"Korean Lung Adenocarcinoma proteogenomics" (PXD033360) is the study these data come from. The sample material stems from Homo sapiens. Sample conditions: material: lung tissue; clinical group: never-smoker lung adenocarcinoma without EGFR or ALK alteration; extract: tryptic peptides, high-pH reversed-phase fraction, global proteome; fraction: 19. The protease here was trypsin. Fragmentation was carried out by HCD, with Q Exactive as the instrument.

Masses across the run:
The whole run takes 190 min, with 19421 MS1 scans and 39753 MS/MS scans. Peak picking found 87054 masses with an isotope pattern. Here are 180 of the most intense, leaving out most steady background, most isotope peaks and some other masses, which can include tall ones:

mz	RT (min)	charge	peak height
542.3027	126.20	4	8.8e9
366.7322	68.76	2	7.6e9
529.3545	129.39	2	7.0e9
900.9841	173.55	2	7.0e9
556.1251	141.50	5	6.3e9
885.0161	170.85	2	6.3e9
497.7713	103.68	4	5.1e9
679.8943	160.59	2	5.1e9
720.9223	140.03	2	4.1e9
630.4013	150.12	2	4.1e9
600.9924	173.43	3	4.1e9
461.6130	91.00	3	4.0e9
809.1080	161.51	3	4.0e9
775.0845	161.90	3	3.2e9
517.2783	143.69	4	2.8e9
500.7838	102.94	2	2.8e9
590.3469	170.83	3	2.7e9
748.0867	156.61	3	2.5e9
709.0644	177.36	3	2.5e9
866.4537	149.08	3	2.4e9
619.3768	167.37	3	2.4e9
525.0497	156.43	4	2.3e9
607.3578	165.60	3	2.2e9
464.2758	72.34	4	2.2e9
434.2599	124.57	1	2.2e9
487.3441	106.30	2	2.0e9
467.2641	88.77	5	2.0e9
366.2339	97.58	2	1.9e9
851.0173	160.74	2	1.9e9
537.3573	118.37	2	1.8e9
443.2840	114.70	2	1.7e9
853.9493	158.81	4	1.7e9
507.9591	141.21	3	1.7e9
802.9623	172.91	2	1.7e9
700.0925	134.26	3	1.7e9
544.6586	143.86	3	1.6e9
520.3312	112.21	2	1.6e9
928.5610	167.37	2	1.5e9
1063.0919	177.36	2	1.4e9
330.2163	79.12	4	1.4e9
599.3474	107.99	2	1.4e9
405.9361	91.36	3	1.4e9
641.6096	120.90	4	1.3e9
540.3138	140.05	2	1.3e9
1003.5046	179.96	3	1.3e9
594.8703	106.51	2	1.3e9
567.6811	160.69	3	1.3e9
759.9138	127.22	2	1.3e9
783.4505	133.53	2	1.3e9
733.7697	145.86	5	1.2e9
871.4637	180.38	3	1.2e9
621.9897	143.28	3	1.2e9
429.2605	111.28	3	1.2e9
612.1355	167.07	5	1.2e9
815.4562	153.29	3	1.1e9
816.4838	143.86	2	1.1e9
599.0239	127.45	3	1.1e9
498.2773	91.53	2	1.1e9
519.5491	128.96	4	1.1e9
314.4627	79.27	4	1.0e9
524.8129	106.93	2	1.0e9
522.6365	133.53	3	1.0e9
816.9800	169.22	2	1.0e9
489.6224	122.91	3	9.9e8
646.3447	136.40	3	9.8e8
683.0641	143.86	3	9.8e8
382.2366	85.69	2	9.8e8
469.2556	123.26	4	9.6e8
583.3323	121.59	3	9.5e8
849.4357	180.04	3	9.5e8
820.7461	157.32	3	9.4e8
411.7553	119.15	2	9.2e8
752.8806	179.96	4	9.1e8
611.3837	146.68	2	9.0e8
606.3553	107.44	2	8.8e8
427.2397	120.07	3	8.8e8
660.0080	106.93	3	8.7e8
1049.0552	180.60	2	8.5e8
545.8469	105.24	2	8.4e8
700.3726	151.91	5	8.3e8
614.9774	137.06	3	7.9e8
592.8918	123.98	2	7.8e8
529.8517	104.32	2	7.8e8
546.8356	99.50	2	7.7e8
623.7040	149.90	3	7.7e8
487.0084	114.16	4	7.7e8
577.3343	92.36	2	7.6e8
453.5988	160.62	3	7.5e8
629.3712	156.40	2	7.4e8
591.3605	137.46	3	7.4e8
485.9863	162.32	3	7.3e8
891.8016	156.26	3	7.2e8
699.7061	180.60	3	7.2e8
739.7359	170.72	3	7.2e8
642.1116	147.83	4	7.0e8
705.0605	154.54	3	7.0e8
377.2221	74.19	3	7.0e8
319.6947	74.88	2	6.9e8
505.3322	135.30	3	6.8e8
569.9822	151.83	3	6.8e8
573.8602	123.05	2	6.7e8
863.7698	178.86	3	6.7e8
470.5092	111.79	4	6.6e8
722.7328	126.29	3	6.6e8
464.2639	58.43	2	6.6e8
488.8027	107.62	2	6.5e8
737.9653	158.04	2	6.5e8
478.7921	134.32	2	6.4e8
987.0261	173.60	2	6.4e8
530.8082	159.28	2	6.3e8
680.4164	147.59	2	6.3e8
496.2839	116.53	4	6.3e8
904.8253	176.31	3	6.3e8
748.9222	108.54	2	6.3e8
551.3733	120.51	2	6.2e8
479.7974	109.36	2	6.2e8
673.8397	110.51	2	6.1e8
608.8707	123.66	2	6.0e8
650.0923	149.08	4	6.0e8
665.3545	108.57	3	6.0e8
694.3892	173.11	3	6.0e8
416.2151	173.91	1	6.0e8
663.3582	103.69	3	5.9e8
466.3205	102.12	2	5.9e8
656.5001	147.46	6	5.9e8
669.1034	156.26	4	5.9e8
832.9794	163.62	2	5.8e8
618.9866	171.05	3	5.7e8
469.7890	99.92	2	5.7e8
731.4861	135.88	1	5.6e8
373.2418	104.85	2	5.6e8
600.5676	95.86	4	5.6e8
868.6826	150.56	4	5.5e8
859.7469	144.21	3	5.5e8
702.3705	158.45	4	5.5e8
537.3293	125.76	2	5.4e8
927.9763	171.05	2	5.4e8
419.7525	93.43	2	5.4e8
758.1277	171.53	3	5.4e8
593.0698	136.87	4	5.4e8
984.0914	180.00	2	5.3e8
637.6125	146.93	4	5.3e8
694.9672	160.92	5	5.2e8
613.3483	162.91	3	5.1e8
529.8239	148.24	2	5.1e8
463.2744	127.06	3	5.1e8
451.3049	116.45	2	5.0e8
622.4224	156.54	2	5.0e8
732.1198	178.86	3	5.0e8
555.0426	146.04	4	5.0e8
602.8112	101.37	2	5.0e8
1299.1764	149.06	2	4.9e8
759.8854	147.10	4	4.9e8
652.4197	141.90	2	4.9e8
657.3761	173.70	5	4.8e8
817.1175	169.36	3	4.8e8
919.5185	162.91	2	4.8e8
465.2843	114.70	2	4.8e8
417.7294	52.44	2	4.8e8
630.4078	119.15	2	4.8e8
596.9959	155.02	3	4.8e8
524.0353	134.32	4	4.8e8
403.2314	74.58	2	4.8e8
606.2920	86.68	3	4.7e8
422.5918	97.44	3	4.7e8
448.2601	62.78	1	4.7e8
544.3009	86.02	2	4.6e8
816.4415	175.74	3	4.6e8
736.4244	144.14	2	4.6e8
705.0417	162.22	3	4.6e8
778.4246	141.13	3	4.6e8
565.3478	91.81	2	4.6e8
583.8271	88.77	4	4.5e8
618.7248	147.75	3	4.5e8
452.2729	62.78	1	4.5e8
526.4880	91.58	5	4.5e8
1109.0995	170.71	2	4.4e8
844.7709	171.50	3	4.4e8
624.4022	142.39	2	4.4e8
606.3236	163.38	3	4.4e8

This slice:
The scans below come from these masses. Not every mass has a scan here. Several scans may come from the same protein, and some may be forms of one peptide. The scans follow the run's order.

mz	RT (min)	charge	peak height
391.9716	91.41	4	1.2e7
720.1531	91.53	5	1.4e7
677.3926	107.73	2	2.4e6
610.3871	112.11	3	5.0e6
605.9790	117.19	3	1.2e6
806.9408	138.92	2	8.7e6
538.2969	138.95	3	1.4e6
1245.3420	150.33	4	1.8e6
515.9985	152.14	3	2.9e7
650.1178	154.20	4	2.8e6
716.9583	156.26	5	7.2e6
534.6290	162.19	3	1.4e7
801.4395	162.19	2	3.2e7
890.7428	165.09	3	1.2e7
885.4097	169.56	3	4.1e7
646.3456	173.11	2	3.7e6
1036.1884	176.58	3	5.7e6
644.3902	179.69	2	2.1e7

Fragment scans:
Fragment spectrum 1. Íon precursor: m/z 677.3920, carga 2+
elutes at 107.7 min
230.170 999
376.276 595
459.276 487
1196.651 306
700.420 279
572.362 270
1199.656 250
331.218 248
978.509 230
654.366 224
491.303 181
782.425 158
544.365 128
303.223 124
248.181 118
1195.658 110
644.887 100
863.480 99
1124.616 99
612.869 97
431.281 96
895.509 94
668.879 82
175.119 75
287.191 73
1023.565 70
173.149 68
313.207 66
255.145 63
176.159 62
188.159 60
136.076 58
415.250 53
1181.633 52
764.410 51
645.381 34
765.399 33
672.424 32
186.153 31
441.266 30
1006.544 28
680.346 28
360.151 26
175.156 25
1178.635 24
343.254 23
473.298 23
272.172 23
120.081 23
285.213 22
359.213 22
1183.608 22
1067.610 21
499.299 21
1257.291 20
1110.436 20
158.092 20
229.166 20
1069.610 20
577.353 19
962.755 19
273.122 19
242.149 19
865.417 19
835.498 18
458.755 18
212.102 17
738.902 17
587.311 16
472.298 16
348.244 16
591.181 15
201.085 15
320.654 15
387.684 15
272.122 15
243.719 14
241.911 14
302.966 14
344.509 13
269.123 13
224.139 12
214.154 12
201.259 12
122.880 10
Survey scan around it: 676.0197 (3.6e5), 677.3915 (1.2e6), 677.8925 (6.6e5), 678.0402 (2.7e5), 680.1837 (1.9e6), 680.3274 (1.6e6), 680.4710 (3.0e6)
Match: [+229.1629]-TQIQYDK[+229.1629]
Probability: 99%
Source protein: Tripartite motif-containing protein 5 (TRIM5, Q9C035)
Peak labels:
230.170 whole tag
376.276 y(1)
459.276 b(2)
700.420 b(4)
572.362 b(3)
331.218 b(1)
978.509 b(6)
654.366 y(3)
491.303 y(2)
782.425 y(4)
544.365 a(3)
303.223 a(1)
863.480 b(5)
431.281 a(2)
895.509 y(5)
668.879 prec-17^2+
1023.565 y(6)
136.076 immonium Y
764.410 y(4)-18
765.399 y(4)-17
672.424 a(4)
441.266 b(2)-18
1006.544 y(6)-17
242.149 internal-QI
214.154 internal-QI-28

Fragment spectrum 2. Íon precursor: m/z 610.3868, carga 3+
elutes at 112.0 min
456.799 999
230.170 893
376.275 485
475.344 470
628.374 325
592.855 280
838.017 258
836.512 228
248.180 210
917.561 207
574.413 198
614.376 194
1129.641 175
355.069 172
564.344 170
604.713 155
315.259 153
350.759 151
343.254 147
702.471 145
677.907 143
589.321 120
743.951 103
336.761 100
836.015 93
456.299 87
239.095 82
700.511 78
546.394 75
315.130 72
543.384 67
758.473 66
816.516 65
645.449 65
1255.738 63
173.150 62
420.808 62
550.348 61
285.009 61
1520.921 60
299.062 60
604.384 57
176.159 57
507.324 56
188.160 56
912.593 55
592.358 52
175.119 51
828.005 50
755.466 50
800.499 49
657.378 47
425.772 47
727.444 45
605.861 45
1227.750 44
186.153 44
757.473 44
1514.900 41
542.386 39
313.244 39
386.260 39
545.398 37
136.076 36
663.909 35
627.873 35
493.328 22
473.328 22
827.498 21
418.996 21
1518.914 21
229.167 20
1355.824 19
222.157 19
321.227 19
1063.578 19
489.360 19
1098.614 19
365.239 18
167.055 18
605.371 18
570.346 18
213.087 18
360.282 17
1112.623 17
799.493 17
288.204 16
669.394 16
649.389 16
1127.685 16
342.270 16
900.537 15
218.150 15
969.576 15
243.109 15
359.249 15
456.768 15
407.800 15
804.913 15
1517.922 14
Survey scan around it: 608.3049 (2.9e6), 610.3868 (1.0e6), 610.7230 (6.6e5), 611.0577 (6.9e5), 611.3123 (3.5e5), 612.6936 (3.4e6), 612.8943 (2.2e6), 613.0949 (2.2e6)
Match: [+229.1629]-IK[+229.1629]PDTNGAVVK[+229.1629]
Probability: 99%
Source protein: ATP-dependent RNA helicase DDX19B (DDX19B, Q9UMR2)
Peak labels:
456.799 b(4)^2+
230.170 whole tag
376.275 y(1)
475.344 y(2)
628.374 b(8)^2+
592.855 b(7)^2+
917.561 y(7)
574.413 y(3)
1129.641 y(9)
564.344 b(6)^2+
604.713 prec-17^3+
315.259 a(1)
350.759 b(2)^2+
343.254 b(1)
702.471 y(5)
677.907 b(9)^2+
743.951 y(10)^2+
700.511 b(2)
816.516 y(6)
645.449 y(4)
1255.738 b(8)
604.384 prec-18^3+
507.324 b(5)^2+
912.593 b(4)
727.444 b(10)^2+
1227.750 a(8)
570.346 internal-K[+229.1629]PD
213.087 internal-PD
1112.623 y(9)-17
799.493 y(6)-17
669.394 b(9)-17^2+
1127.685 b(6)
900.537 y(7)-17
243.109 internal-NGA
359.249 y(1)-17

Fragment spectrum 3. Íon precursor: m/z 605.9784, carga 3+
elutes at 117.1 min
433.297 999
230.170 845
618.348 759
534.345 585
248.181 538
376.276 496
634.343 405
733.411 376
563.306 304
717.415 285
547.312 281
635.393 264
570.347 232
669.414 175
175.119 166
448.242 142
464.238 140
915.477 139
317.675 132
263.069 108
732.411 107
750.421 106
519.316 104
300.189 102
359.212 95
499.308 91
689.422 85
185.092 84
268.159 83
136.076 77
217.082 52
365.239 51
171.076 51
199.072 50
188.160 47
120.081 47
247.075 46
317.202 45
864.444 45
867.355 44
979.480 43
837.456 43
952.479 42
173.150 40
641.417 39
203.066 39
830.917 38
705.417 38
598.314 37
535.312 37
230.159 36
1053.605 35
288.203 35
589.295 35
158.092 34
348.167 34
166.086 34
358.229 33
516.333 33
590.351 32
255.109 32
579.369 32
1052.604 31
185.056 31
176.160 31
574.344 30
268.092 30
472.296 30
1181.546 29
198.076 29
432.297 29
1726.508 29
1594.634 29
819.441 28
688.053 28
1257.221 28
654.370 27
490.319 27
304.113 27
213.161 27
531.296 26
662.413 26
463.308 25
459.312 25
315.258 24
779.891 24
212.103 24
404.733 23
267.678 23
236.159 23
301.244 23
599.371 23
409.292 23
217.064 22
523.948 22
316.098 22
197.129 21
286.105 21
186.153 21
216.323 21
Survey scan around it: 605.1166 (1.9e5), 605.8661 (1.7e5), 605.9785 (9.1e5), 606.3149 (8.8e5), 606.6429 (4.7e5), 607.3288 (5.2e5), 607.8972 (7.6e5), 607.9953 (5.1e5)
Match: [+229.1629]-SM[+15.9949]VAVMDSDTTGK[+229.1629]
Probability: 85%
Runners-up: [+229.1629]-SMVAVM[+15.9949]DSDTTGK[+229.1629] [15%]
Source protein: Calpain small subunit 1 (CAPNS1, P04632)
Peak labels (best match):
433.297 y(2)
230.170 whole tag
534.345 y(3)
376.276 y(1)
634.343 b(4)
733.411 b(5)
563.306 b(3)
635.393 y(4)
570.347 b(4)-64
669.414 b(5)-64
464.238 b(2)
915.477 b(7)-64
732.411 y(5)-18
750.421 y(5)
499.308 b(3)-64
317.202 b(1)
864.444 b(6)
979.480 b(7)
837.456 y(6)
952.479 y(7)
705.417 a(5)
535.312 a(3)
516.333 y(3)-18
1181.546 b(9)
819.441 y(6)-18
304.113 internal-SDT
267.678 y(3)^2+
286.105 internal-SDT-18

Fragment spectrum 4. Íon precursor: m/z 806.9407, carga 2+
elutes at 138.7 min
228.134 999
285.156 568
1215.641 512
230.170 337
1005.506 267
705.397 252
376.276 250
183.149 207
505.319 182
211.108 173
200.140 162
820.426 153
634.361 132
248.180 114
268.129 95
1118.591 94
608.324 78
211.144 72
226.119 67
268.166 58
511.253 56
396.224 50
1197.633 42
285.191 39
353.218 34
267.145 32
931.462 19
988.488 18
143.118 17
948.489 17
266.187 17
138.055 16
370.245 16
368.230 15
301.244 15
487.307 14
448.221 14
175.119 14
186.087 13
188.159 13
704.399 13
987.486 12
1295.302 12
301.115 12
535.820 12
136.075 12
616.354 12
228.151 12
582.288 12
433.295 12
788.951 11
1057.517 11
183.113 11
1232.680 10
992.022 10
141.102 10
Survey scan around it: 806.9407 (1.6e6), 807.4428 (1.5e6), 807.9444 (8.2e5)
Match: NLGIPLGQDAEEK[+229.1629]
Probability: 99%
Source protein: Mitochondrial adenyl nucleotide antiporter SLC25A24 (SLC25A24, Q6NUK1)
Peak labels:
228.134 b(2)
285.156 b(3)
1215.641 y(9)
230.170 whole tag
1005.506 y(7)
705.397 y(4)
376.276 y(1)
183.149 internal-IP-28
505.319 y(2)
211.108 b(2)-17
200.140 a(2)
820.426 y(5)
634.361 y(3)
268.129 b(3)-17
1118.591 y(8)
608.324 y(9)^2+
211.144 internal-IP
268.166 internal-GIP
511.253 internal-PLGQD
396.224 internal-PLGQ
1197.633 y(9)-18
267.145 b(3)-18
931.462 y(6)-17
988.488 y(7)-17
948.489 y(6)
487.307 y(2)-18
186.087 internal-GQ
987.486 y(7)-18
301.115 internal-GQD
616.354 y(3)-18
582.288 internal-PLGQDA

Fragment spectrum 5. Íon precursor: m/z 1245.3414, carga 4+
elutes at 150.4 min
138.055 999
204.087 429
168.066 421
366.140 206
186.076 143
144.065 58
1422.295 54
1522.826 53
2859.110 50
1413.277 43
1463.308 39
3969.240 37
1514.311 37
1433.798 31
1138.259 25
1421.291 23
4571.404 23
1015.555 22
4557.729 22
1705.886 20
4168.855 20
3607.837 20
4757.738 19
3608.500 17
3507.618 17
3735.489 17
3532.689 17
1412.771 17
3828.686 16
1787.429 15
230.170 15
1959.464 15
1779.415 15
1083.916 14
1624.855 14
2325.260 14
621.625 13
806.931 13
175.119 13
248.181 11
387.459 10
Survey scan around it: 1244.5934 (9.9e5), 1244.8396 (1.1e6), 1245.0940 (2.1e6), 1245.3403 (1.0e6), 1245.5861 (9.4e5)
Match: not identified

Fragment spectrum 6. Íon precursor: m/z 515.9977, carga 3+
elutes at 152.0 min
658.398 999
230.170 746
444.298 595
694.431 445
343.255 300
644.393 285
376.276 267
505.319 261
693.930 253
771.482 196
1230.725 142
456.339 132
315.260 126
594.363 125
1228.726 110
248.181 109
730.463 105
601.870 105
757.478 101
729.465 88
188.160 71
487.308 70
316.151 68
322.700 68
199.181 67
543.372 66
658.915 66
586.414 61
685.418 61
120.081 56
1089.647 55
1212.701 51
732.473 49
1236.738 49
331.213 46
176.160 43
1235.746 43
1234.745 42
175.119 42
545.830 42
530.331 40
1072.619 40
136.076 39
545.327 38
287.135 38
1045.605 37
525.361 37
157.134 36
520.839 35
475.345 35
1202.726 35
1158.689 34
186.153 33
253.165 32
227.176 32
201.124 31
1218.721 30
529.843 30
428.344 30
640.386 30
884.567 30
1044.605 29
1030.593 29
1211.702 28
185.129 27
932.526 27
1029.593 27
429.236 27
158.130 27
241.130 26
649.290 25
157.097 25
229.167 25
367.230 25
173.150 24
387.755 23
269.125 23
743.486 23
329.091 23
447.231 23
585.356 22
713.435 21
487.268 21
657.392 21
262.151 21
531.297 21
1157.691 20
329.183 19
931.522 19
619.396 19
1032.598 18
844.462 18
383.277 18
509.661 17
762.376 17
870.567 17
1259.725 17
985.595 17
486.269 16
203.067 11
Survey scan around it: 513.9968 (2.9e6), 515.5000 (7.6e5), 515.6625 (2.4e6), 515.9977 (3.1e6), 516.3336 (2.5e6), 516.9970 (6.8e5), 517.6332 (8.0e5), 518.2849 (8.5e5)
Match: [+229.1629]-LISDIIREK[+229.1629] selected as M+1
Probability: 99%
Source protein: Glycerol-3-phosphate dehydrogenase 1-like protein (GPD1L, Q8N335)
Peak labels:
658.398 b(4)
230.170 whole tag
444.298 y(5)^2+
343.255 b(1)
644.393 y(3)-17
376.276 y(1)
505.319 y(2)
771.482 b(5)
456.339 b(2)
315.260 a(1)
601.870 y(8)^2+
757.478 y(4)-17
487.308 y(2)-18
316.151 internal-ISD
322.700 y(3)-17^2+
199.181 internal-II-28
543.372 b(3)
1089.647 y(7)
331.213 y(3)^2+
545.830 y(7)^2+ isotope
1072.619 y(7)-17
545.327 y(7)^2+
525.361 b(3)-18
520.839 b(7)^2+
1202.726 y(8)
253.165 y(2)^2+
227.176 internal-II
201.124 internal-IS
428.344 a(2)
640.386 b(4)-18
884.567 b(6)
429.236 internal-ISDI
387.755 y(4)^2+
743.486 a(5)
585.356 b(8)^2+
383.277 internal-IIR
509.661 prec-18^3+
870.567 y(5)-17
985.595 y(6)-17
203.067 internal-SD

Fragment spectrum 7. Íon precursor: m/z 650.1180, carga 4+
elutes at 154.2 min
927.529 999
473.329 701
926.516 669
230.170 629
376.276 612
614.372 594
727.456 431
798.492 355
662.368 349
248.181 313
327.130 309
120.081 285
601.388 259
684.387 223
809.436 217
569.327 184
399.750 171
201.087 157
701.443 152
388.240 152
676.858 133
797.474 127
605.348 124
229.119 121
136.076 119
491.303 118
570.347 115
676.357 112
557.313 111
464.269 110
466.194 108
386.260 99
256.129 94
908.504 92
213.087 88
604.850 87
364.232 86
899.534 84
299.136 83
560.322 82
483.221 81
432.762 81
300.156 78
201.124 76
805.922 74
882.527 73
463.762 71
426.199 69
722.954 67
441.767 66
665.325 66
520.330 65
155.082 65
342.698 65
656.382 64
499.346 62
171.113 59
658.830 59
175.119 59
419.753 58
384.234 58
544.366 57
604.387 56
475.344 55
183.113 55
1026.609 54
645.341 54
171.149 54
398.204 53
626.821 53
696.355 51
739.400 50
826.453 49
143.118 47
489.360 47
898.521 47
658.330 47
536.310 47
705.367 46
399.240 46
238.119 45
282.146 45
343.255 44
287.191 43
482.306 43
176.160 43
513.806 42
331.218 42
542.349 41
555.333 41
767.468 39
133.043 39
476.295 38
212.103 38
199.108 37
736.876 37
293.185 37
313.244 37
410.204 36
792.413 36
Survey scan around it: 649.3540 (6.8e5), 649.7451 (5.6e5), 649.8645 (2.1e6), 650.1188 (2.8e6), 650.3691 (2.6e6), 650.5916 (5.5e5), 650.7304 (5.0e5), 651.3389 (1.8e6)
Match: [+229.1629]-GVIDLAEVEAVAPGTPTM[+15.9949]GAPK[+229.1629]
Probability: 55%
Runners-up: [+229.1629]-GVIDLAEVEAVAP[+15.9949]GTPTMGAPK[+229.1629] [30%]
Source protein: Myotubularin-related protein 5 (SBF1, O95248)
Peak labels (best match):
927.529 b(7)
473.329 y(2)
230.170 whole tag
376.276 y(1)
614.372 b(4)
727.456 b(5)
798.492 b(6)
601.388 y(4)
386.260 b(2)
256.129 internal-PGT
300.156 internal-DLA
882.527 y(7)-64
499.346 b(3)
544.366 y(3)
1026.609 b(8)
238.119 internal-PGT-18
287.191 b(1)

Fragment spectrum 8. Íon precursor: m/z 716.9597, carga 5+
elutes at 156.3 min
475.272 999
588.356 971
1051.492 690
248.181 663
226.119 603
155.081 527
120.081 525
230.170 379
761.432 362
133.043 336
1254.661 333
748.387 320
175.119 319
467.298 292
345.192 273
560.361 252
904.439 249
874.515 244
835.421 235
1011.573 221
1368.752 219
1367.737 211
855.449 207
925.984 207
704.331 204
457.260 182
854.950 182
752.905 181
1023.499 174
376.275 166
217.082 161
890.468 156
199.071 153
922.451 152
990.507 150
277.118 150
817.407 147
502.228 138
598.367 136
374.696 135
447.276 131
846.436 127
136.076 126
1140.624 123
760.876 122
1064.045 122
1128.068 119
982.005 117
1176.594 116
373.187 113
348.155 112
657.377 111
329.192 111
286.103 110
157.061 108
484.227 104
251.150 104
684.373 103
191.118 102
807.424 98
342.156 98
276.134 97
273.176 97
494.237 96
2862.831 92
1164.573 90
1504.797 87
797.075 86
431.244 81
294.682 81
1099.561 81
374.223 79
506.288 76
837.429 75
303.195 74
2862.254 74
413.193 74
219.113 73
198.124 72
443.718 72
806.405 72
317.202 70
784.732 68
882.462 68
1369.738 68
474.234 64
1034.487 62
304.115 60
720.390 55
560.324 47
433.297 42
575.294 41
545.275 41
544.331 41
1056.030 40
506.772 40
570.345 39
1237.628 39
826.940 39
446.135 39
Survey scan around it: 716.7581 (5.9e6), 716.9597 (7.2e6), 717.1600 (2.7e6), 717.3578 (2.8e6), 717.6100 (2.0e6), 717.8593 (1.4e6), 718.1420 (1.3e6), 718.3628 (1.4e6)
Match: [+229.1629]-SGTIC[+57.0215]SSELP[+15.9949]GAFEAAGFHLNEHLYNMIIR selected as M+1
Probability: 75%
Runners-up: [+229.1629]-SGTIC[+57.0215]SSELPGAFEAAGFHLNEHLYNM[+15.9949]IIR selected as M+1 [15%]
Source protein: Calpain small subunit 1 (CAPNS1, P04632)
Peak labels (best match):
475.272 b(3)
588.356 b(4)
1051.492 b(8)
120.081 immonium F
230.170 whole tag
133.043 immonium C(cam)
748.387 b(5)
175.119 y(1)
560.361 a(4)
904.439 b(7)-18
835.421 b(6)
457.260 b(3)-18
1023.499 a(8)
922.451 b(7)
817.407 b(6)-18
447.276 a(3)
136.076 immonium Y
348.155 internal-AFE
286.103 internal-SSE-18
807.424 a(6)
342.156 internal-GFH
276.134 internal-GAF
494.237 internal-HLNE
1164.573 b(9)
374.223 b(2)
413.193 internal-AGFH
317.202 b(1)
304.115 internal-SSE
720.390 a(5)
570.345 b(4)-18

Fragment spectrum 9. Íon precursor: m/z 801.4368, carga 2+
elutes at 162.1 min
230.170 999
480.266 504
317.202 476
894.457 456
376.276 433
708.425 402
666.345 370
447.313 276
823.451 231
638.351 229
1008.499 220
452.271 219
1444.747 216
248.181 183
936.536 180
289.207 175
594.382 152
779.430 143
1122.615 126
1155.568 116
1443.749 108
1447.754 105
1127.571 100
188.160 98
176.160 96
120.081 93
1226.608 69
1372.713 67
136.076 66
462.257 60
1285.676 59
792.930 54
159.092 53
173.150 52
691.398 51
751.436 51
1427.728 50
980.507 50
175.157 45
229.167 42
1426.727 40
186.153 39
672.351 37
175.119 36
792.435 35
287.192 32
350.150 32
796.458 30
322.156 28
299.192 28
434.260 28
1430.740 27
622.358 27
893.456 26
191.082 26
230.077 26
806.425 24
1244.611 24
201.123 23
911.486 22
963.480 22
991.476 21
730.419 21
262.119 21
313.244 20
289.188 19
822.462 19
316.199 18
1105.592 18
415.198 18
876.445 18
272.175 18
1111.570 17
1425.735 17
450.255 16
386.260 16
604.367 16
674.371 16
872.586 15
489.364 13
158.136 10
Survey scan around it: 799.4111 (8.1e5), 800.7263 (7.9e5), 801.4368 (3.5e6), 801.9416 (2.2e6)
Match: [+229.1629]-SYWLDNFAK[+229.1629]
Probability: 99%
Source protein: Mitochondrial adenyl nucleotide antiporter SLC25A24 (SLC25A24, Q6NUK1)
Peak labels:
230.170 whole tag
480.266 b(2)
317.202 b(1)
894.457 b(5)
376.276 y(1)
708.425 y(4)
666.345 b(3)
447.313 y(2)
823.451 y(5)
638.351 a(3)
1008.499 b(6)
452.271 a(2)
936.536 y(6)
289.207 a(1)
594.382 y(3)
779.430 b(4)
1122.615 y(7)
1155.568 b(7)
1127.571 a(7)
120.081 immonium F
1226.608 b(8)
136.076 immonium Y
462.257 b(2)-18
1285.676 y(8)
792.930 prec-17^2+
159.092 immonium W
691.398 y(4)-17
751.436 a(4)
980.507 a(6)
792.435 prec-18^2+
350.150 internal-YW
322.156 internal-YW-28
230.077 internal-DN
806.425 y(5)-17
991.476 b(6)-17
262.119 internal-NF
1105.592 y(7)-17
415.198 internal-WLD
876.445 b(5)-18

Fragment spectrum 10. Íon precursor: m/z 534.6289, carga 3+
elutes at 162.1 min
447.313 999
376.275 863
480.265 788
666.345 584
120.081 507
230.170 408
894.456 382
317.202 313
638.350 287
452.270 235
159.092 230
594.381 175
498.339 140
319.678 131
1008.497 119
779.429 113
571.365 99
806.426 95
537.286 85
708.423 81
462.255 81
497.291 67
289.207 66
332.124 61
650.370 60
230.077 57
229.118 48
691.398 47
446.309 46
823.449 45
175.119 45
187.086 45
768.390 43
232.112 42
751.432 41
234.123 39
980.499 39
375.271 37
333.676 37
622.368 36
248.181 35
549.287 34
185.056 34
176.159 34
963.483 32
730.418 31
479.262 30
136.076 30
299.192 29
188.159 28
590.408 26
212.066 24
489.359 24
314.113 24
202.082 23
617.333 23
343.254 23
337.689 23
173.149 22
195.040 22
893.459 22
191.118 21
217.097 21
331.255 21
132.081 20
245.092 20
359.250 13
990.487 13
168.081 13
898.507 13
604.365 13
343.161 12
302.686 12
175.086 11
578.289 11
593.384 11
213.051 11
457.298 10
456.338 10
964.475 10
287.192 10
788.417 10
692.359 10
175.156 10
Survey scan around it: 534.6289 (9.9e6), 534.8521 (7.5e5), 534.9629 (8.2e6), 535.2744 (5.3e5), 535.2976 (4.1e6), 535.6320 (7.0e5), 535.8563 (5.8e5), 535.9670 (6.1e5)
Same neutral mass as scan 9, at another charge and at about the same time. Recurring here: that scan's b(4), b(5), b(6), y(1), y(2), y(3), y(4) and y(5).
Match: [+229.1629]-SYWLDNFAK[+229.1629]
Probability: 99%
Source protein: Mitochondrial adenyl nucleotide antiporter SLC25A24 (SLC25A24, Q6NUK1)
Peak labels:
447.313 y(2)
376.275 y(1)
480.265 b(2)
666.345 b(3)
120.081 immonium F
230.170 whole tag
894.456 b(5)
317.202 b(1)
638.350 a(3)
452.270 a(2)
159.092 immonium W
594.381 y(3)
1008.497 b(6)
779.429 b(4)
806.426 y(5)-17
708.423 y(4)
462.255 b(2)-18
289.207 a(1)
230.077 internal-DN
229.118 internal-LD
691.398 y(4)-17
823.449 y(5)
751.432 a(4)
980.499 a(6)
136.076 immonium Y
202.082 internal-DN-28
359.250 y(1)-17
990.487 b(6)-18
343.161 internal-LDN

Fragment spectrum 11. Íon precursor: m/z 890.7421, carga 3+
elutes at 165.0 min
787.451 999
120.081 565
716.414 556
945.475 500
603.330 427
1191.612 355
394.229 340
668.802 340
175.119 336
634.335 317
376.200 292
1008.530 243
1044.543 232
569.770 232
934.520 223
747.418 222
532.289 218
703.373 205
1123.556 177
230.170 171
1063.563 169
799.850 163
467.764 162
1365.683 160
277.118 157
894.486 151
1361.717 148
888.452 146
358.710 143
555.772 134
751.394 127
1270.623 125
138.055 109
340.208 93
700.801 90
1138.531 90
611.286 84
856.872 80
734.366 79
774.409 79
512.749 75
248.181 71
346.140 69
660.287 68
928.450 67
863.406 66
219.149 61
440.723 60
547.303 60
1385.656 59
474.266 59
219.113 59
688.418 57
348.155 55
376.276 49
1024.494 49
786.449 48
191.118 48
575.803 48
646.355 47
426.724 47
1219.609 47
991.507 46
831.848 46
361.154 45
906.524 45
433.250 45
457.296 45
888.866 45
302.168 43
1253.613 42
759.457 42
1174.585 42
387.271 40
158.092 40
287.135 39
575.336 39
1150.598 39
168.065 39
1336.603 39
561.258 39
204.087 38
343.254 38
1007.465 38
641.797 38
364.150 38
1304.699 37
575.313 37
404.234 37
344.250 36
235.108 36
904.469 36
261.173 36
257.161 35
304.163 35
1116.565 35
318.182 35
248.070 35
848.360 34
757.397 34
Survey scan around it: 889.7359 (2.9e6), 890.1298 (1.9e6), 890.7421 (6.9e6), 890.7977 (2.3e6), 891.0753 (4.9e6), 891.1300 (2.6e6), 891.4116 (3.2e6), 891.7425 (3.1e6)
Match: [+229.1629]-RYSDESGNM[+15.9949]DFDNFISC[+57.0215]LVR
Probability: 99%
Source protein: Calpain small subunit 1 (CAPNS1, P04632)
Peak labels:
120.081 immonium F
175.119 y(1)
634.335 y(5)
376.200 b(4)^2+
1008.530 y(8)
569.770 b(8)^2+
747.418 y(6)
1123.556 y(9)
230.170 whole tag
894.486 y(7)
751.394 b(4)
1270.623 y(10)
700.801 b(10)^2+
1138.531 b(8)
734.366 b(4)-17
512.749 b(7)^2+
863.406 b(5)-17
440.723 b(5)^2+
547.303 y(4)
1385.656 y(11)
1024.494 b(7)
991.507 y(8)-17
831.848 b(12)^2+
361.154 internal-ISC[+57.0215]
888.866 b(13)^2+
387.271 y(3)
158.092 y(1)-17
1336.603 b(10)-64
561.258 b(8)-17^2+
1007.465 b(7)-17
257.161 y(2)-17

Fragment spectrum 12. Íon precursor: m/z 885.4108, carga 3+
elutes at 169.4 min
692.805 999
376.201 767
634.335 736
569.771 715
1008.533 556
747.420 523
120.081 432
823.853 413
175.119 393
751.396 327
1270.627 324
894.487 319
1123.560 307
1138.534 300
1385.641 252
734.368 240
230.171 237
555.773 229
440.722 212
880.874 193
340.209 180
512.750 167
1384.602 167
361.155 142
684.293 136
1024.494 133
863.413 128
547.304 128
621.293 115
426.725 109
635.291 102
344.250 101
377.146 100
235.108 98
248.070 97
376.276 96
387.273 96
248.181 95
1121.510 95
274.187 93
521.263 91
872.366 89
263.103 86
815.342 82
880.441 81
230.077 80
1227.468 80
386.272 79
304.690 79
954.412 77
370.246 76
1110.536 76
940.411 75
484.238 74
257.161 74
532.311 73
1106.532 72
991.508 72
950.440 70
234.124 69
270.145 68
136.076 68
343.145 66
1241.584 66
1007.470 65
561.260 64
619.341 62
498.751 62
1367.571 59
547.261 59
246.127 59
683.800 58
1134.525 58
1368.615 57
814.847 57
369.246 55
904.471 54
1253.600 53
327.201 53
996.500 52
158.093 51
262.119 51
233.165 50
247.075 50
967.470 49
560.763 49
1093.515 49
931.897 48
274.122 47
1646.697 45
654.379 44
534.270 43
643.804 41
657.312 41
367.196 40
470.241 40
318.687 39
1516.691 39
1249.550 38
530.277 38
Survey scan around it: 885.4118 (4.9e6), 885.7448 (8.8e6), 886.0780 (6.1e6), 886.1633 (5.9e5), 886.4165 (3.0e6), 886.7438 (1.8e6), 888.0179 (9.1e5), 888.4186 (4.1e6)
Relative to scan 11, the neutral mass is about 15.99 Da lighter. Shared peaks include that scan's y(3), y(4), y(5), y(6), y(7), y(8), y(9) and y(10). Shifted by that mass, divided by the ion's charge: that scan's b(10)^2+ to 692.805, b(12)^2+ to 823.853, b(13)^2+ to 880.874.
Match: [+229.1629]-RYSDESGNMDFDNFISC[+57.0215]LVR
Probability: 99%
Source protein: Calpain small subunit 1 (CAPNS1, P04632)
Peak labels:
692.805 b(10)^2+
376.201 b(4)^2+
634.335 y(5)
569.771 b(8)^2+
1008.533 y(8)
747.420 y(6)
120.081 immonium F
823.853 b(12)^2+
175.119 y(1)
751.396 b(4)
1270.627 y(10)
894.487 y(7)
1123.560 y(9)
1138.534 b(8)
734.368 b(4)-17
230.171 whole tag
440.722 b(5)^2+
880.874 b(13)^2+
512.750 b(7)^2+
1384.602 b(10)
361.155 internal-ISC[+57.0215]
684.293 b(10)-17^2+
1024.494 b(7)
863.413 b(5)-17
547.304 y(4)
635.291 b(9)^2+
377.146 internal-FDN
235.108 internal-DF-28
248.070 internal-SC[+57.0215]
387.273 y(3)
1121.510 b(8)-17
274.187 y(2)
872.366 b(13)-17^2+
263.103 internal-DF
815.342 b(12)-17^2+
880.441 b(5)
230.077 internal-DN
386.272 b(1)
954.412 b(14)^2+
370.246 y(3)-17
1110.536 a(8)
484.238 b(6)^2+
257.161 y(2)-17
532.311 b(2)-17
1106.532 y(9)-17
991.508 y(8)-17
950.440 b(6)-17
234.124 internal-NF-28
136.076 immonium Y
343.145 internal-ISC[+57.0215]-18
1007.470 b(7)-17
561.260 b(8)-17^2+
619.341 b(3)-17
1367.571 b(10)-17
246.127 internal-C[+57.0215]L-28
683.800 b(10)-18^2+
814.847 b(12)-18^2+
1253.600 y(10)-17
996.500 a(7)
158.093 y(1)-17
262.119 internal-NF
247.075 internal-MD
967.470 b(6)
560.763 b(8)-18^2+
274.122 internal-C[+57.0215]L
1646.697 b(12)
367.196 b(4)-18^2+
318.687 b(3)^2+
1516.691 y(12)
530.277 y(4)-17

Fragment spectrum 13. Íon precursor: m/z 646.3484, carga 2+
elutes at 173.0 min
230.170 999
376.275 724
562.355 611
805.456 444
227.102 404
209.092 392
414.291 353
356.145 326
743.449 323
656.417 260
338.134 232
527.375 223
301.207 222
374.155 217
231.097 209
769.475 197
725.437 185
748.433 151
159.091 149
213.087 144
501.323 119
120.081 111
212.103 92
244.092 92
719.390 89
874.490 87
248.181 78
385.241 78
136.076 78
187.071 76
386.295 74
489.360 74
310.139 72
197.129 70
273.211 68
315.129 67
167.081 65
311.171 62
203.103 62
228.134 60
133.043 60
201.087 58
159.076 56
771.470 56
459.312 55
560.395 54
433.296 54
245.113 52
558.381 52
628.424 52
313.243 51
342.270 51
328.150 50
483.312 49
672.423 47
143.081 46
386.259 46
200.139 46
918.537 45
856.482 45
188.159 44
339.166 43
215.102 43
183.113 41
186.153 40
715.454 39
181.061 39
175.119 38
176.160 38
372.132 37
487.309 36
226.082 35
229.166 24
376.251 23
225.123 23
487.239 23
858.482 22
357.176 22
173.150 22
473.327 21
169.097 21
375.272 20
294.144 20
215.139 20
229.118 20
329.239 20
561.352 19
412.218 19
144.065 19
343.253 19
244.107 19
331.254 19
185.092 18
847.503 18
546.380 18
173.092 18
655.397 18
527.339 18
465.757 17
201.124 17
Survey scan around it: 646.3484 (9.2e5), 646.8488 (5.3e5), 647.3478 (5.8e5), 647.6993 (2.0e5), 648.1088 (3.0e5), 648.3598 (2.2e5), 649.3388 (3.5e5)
Match: [+42.0106]-TTEIGWWK[+229.1629]
Probability: 99%
Source protein: Proline-rich protein 15-like protein (PRR15L, Q9BU68)
Peak labels:
230.170 whole tag
376.275 y(1)
562.355 y(2)
805.456 y(4)
227.102 b(2)-18
356.145 b(3)-18
374.155 b(3)
748.433 y(3)
159.091 immonium W
245.113 b(2)
918.537 y(5)
487.239 b(4)
144.065 b(1)

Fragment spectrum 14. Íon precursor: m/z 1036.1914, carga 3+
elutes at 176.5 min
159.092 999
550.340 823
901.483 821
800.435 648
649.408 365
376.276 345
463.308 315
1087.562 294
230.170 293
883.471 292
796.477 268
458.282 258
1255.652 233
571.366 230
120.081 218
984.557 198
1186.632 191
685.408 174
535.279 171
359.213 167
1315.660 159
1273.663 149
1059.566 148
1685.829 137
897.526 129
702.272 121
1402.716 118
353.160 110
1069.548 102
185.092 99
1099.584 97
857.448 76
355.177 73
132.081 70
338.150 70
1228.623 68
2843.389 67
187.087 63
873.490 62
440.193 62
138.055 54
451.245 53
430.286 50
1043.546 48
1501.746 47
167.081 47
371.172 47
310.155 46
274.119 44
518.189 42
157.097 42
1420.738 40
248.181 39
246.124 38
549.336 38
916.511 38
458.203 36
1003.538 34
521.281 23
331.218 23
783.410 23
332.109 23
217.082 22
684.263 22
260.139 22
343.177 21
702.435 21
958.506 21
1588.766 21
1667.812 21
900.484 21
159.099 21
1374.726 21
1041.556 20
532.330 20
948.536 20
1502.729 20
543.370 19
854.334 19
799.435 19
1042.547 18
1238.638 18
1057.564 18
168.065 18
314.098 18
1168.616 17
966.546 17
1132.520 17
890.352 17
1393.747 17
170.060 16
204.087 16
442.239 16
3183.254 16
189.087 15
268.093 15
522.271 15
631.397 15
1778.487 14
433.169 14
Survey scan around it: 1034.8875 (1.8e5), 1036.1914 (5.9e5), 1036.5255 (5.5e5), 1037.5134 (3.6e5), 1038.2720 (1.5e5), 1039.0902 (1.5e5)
Match: [+229.1629]-EVLNDTWVSFPSWSEDSTFVSSK[+229.1629] selected as M+1
Probability: 99%
Source protein: Paired amphipathic helix protein Sin3a (SIN3A, Q96ST3)
Peak labels:
159.092 immonium W
550.340 y(3)
901.483 b(6)
800.435 b(5)
649.408 y(4)
376.276 y(1)
463.308 y(2)
1087.562 b(7)
230.170 whole tag
883.471 b(6)-18
796.477 y(5)
458.282 b(2)
1255.652 b(9)-18
571.366 b(3)
120.081 immonium F
984.557 y(7)
1186.632 b(8)
685.408 b(4)
359.213 b(1)
1315.660 y(10)
1273.663 b(9)
1059.566 a(7)
1685.829 y(13)
897.526 y(6)
702.272 internal-PSWSED
1402.716 b(10)-18
353.160 internal-PSW-18
1069.548 b(7)-18
185.092 internal-PS
1099.584 y(8)
1228.623 y(9)
873.490 a(6)
430.286 a(2)
1501.746 y(11)
167.081 internal-PS-18
371.172 internal-PSW
274.119 internal-SW
518.189 internal-WSED
157.097 internal-PS-28
1420.738 b(10)
246.124 internal-SW-28
458.203 internal-PSWS
331.218 a(1)
783.410 b(5)-17
332.109 internal-SED
217.082 internal-DT
1588.766 y(12)
1667.812 y(13)-18
532.330 y(3)-18
543.370 a(3)
314.098 internal-SED-18
1168.616 b(8)-18
966.546 y(7)-18
189.087 internal-ST
631.397 y(4)-18

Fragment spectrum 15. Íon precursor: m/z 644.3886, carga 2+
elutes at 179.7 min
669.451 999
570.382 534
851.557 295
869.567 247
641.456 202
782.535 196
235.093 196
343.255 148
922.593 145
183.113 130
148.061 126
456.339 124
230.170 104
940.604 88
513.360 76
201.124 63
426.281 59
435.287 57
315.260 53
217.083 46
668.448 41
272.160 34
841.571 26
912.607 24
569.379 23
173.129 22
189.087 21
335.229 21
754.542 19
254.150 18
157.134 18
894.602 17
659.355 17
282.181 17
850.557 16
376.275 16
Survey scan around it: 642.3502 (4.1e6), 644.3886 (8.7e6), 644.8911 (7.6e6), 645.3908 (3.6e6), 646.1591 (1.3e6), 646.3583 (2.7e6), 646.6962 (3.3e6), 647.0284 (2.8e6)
Match: [+229.1629]-ILGGVISAISE
Probability: 99%
Source protein: Calpain small subunit 1 (CAPNS1, P04632)
Peak labels:
669.451 b(5)
570.382 b(4)
851.557 b(7)-18
869.567 b(7)
641.456 a(5)
782.535 b(6)
235.093 y(2)
343.255 b(1)
922.593 b(8)-18
183.113 internal-IS-18
148.061 y(1)
456.339 b(2)
230.170 whole tag
940.604 b(8)
513.360 b(3)
201.124 internal-IS
315.260 a(1)
217.083 y(2)-18
272.160 internal-ISA
841.571 a(7)
912.607 a(8)
173.129 internal-IS-28
754.542 a(6)
254.150 internal-ISA-18

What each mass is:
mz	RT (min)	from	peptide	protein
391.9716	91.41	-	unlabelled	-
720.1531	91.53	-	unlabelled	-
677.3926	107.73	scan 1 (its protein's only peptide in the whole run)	[+229.1629]-TQIQYDK[+229.1629]	TRIM5 (rests on one peptide)
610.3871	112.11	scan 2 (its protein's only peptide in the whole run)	[+229.1629]-IK[+229.1629]PDTNGAVVK[+229.1629]	DDX19B (rests on one peptide)
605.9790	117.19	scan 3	[+229.1629]-SM[+15.9949]VAVMDSDTTGK[+229.1629] (site uncertain)	CAPNS1
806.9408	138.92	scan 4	NLGIPLGQDAEEK[+229.1629]	SLC25A24
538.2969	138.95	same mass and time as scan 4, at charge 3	NLGIPLGQDAEEK[+229.1629]	SLC25A24
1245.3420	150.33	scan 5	unlabelled	-
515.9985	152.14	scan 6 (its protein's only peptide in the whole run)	[+229.1629]-LISDIIREK[+229.1629] selected as M+1	GPD1L (rests on one peptide)
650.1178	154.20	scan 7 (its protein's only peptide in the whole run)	[+229.1629]-GVIDLAEVEAVAPGTPTM[+15.9949]GAPK[+229.1629] (site uncertain)	SBF1 (rests on one peptide)
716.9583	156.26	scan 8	[+229.1629]-SGTIC[+57.0215]SSELP[+15.9949]GAFEAAGFHLNEHLYNMIIR selected as M+1 (site uncertain)	CAPNS1
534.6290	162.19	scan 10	[+229.1629]-SYWLDNFAK[+229.1629]	SLC25A24
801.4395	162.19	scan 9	[+229.1629]-SYWLDNFAK[+229.1629]	SLC25A24
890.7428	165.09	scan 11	[+229.1629]-RYSDESGNM[+15.9949]DFDNFISC[+57.0215]LVR	CAPNS1
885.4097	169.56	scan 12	[+229.1629]-RYSDESGNMDFDNFISC[+57.0215]LVR	CAPNS1
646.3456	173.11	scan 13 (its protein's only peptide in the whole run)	[+42.0106]-TTEIGWWK[+229.1629]	PRR15L (rests on one peptide)
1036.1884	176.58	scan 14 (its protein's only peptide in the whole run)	[+229.1629]-EVLNDTWVSFPSWSEDSTFVSSK[+229.1629] selected as M+1	SIN3A (rests on one peptide)
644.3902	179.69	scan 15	[+229.1629]-ILGGVISAISE	CAPNS1

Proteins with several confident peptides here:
- Scans 3, 8, 11, 12 and 15: 4 peptides of Calpain small subunit 1 (CAPNS1, P04632). These scans cover residues 61-71, 146-158 and 186-235 of its 268 residues.
- Scans 4, 9 and 10: 2 peptides of Mitochondrial adenyl nucleotide antiporter SLC25A24 (SLC25A24, Q6NUK1). These scans cover residues 50-62 and 370-378 of its 477 residues.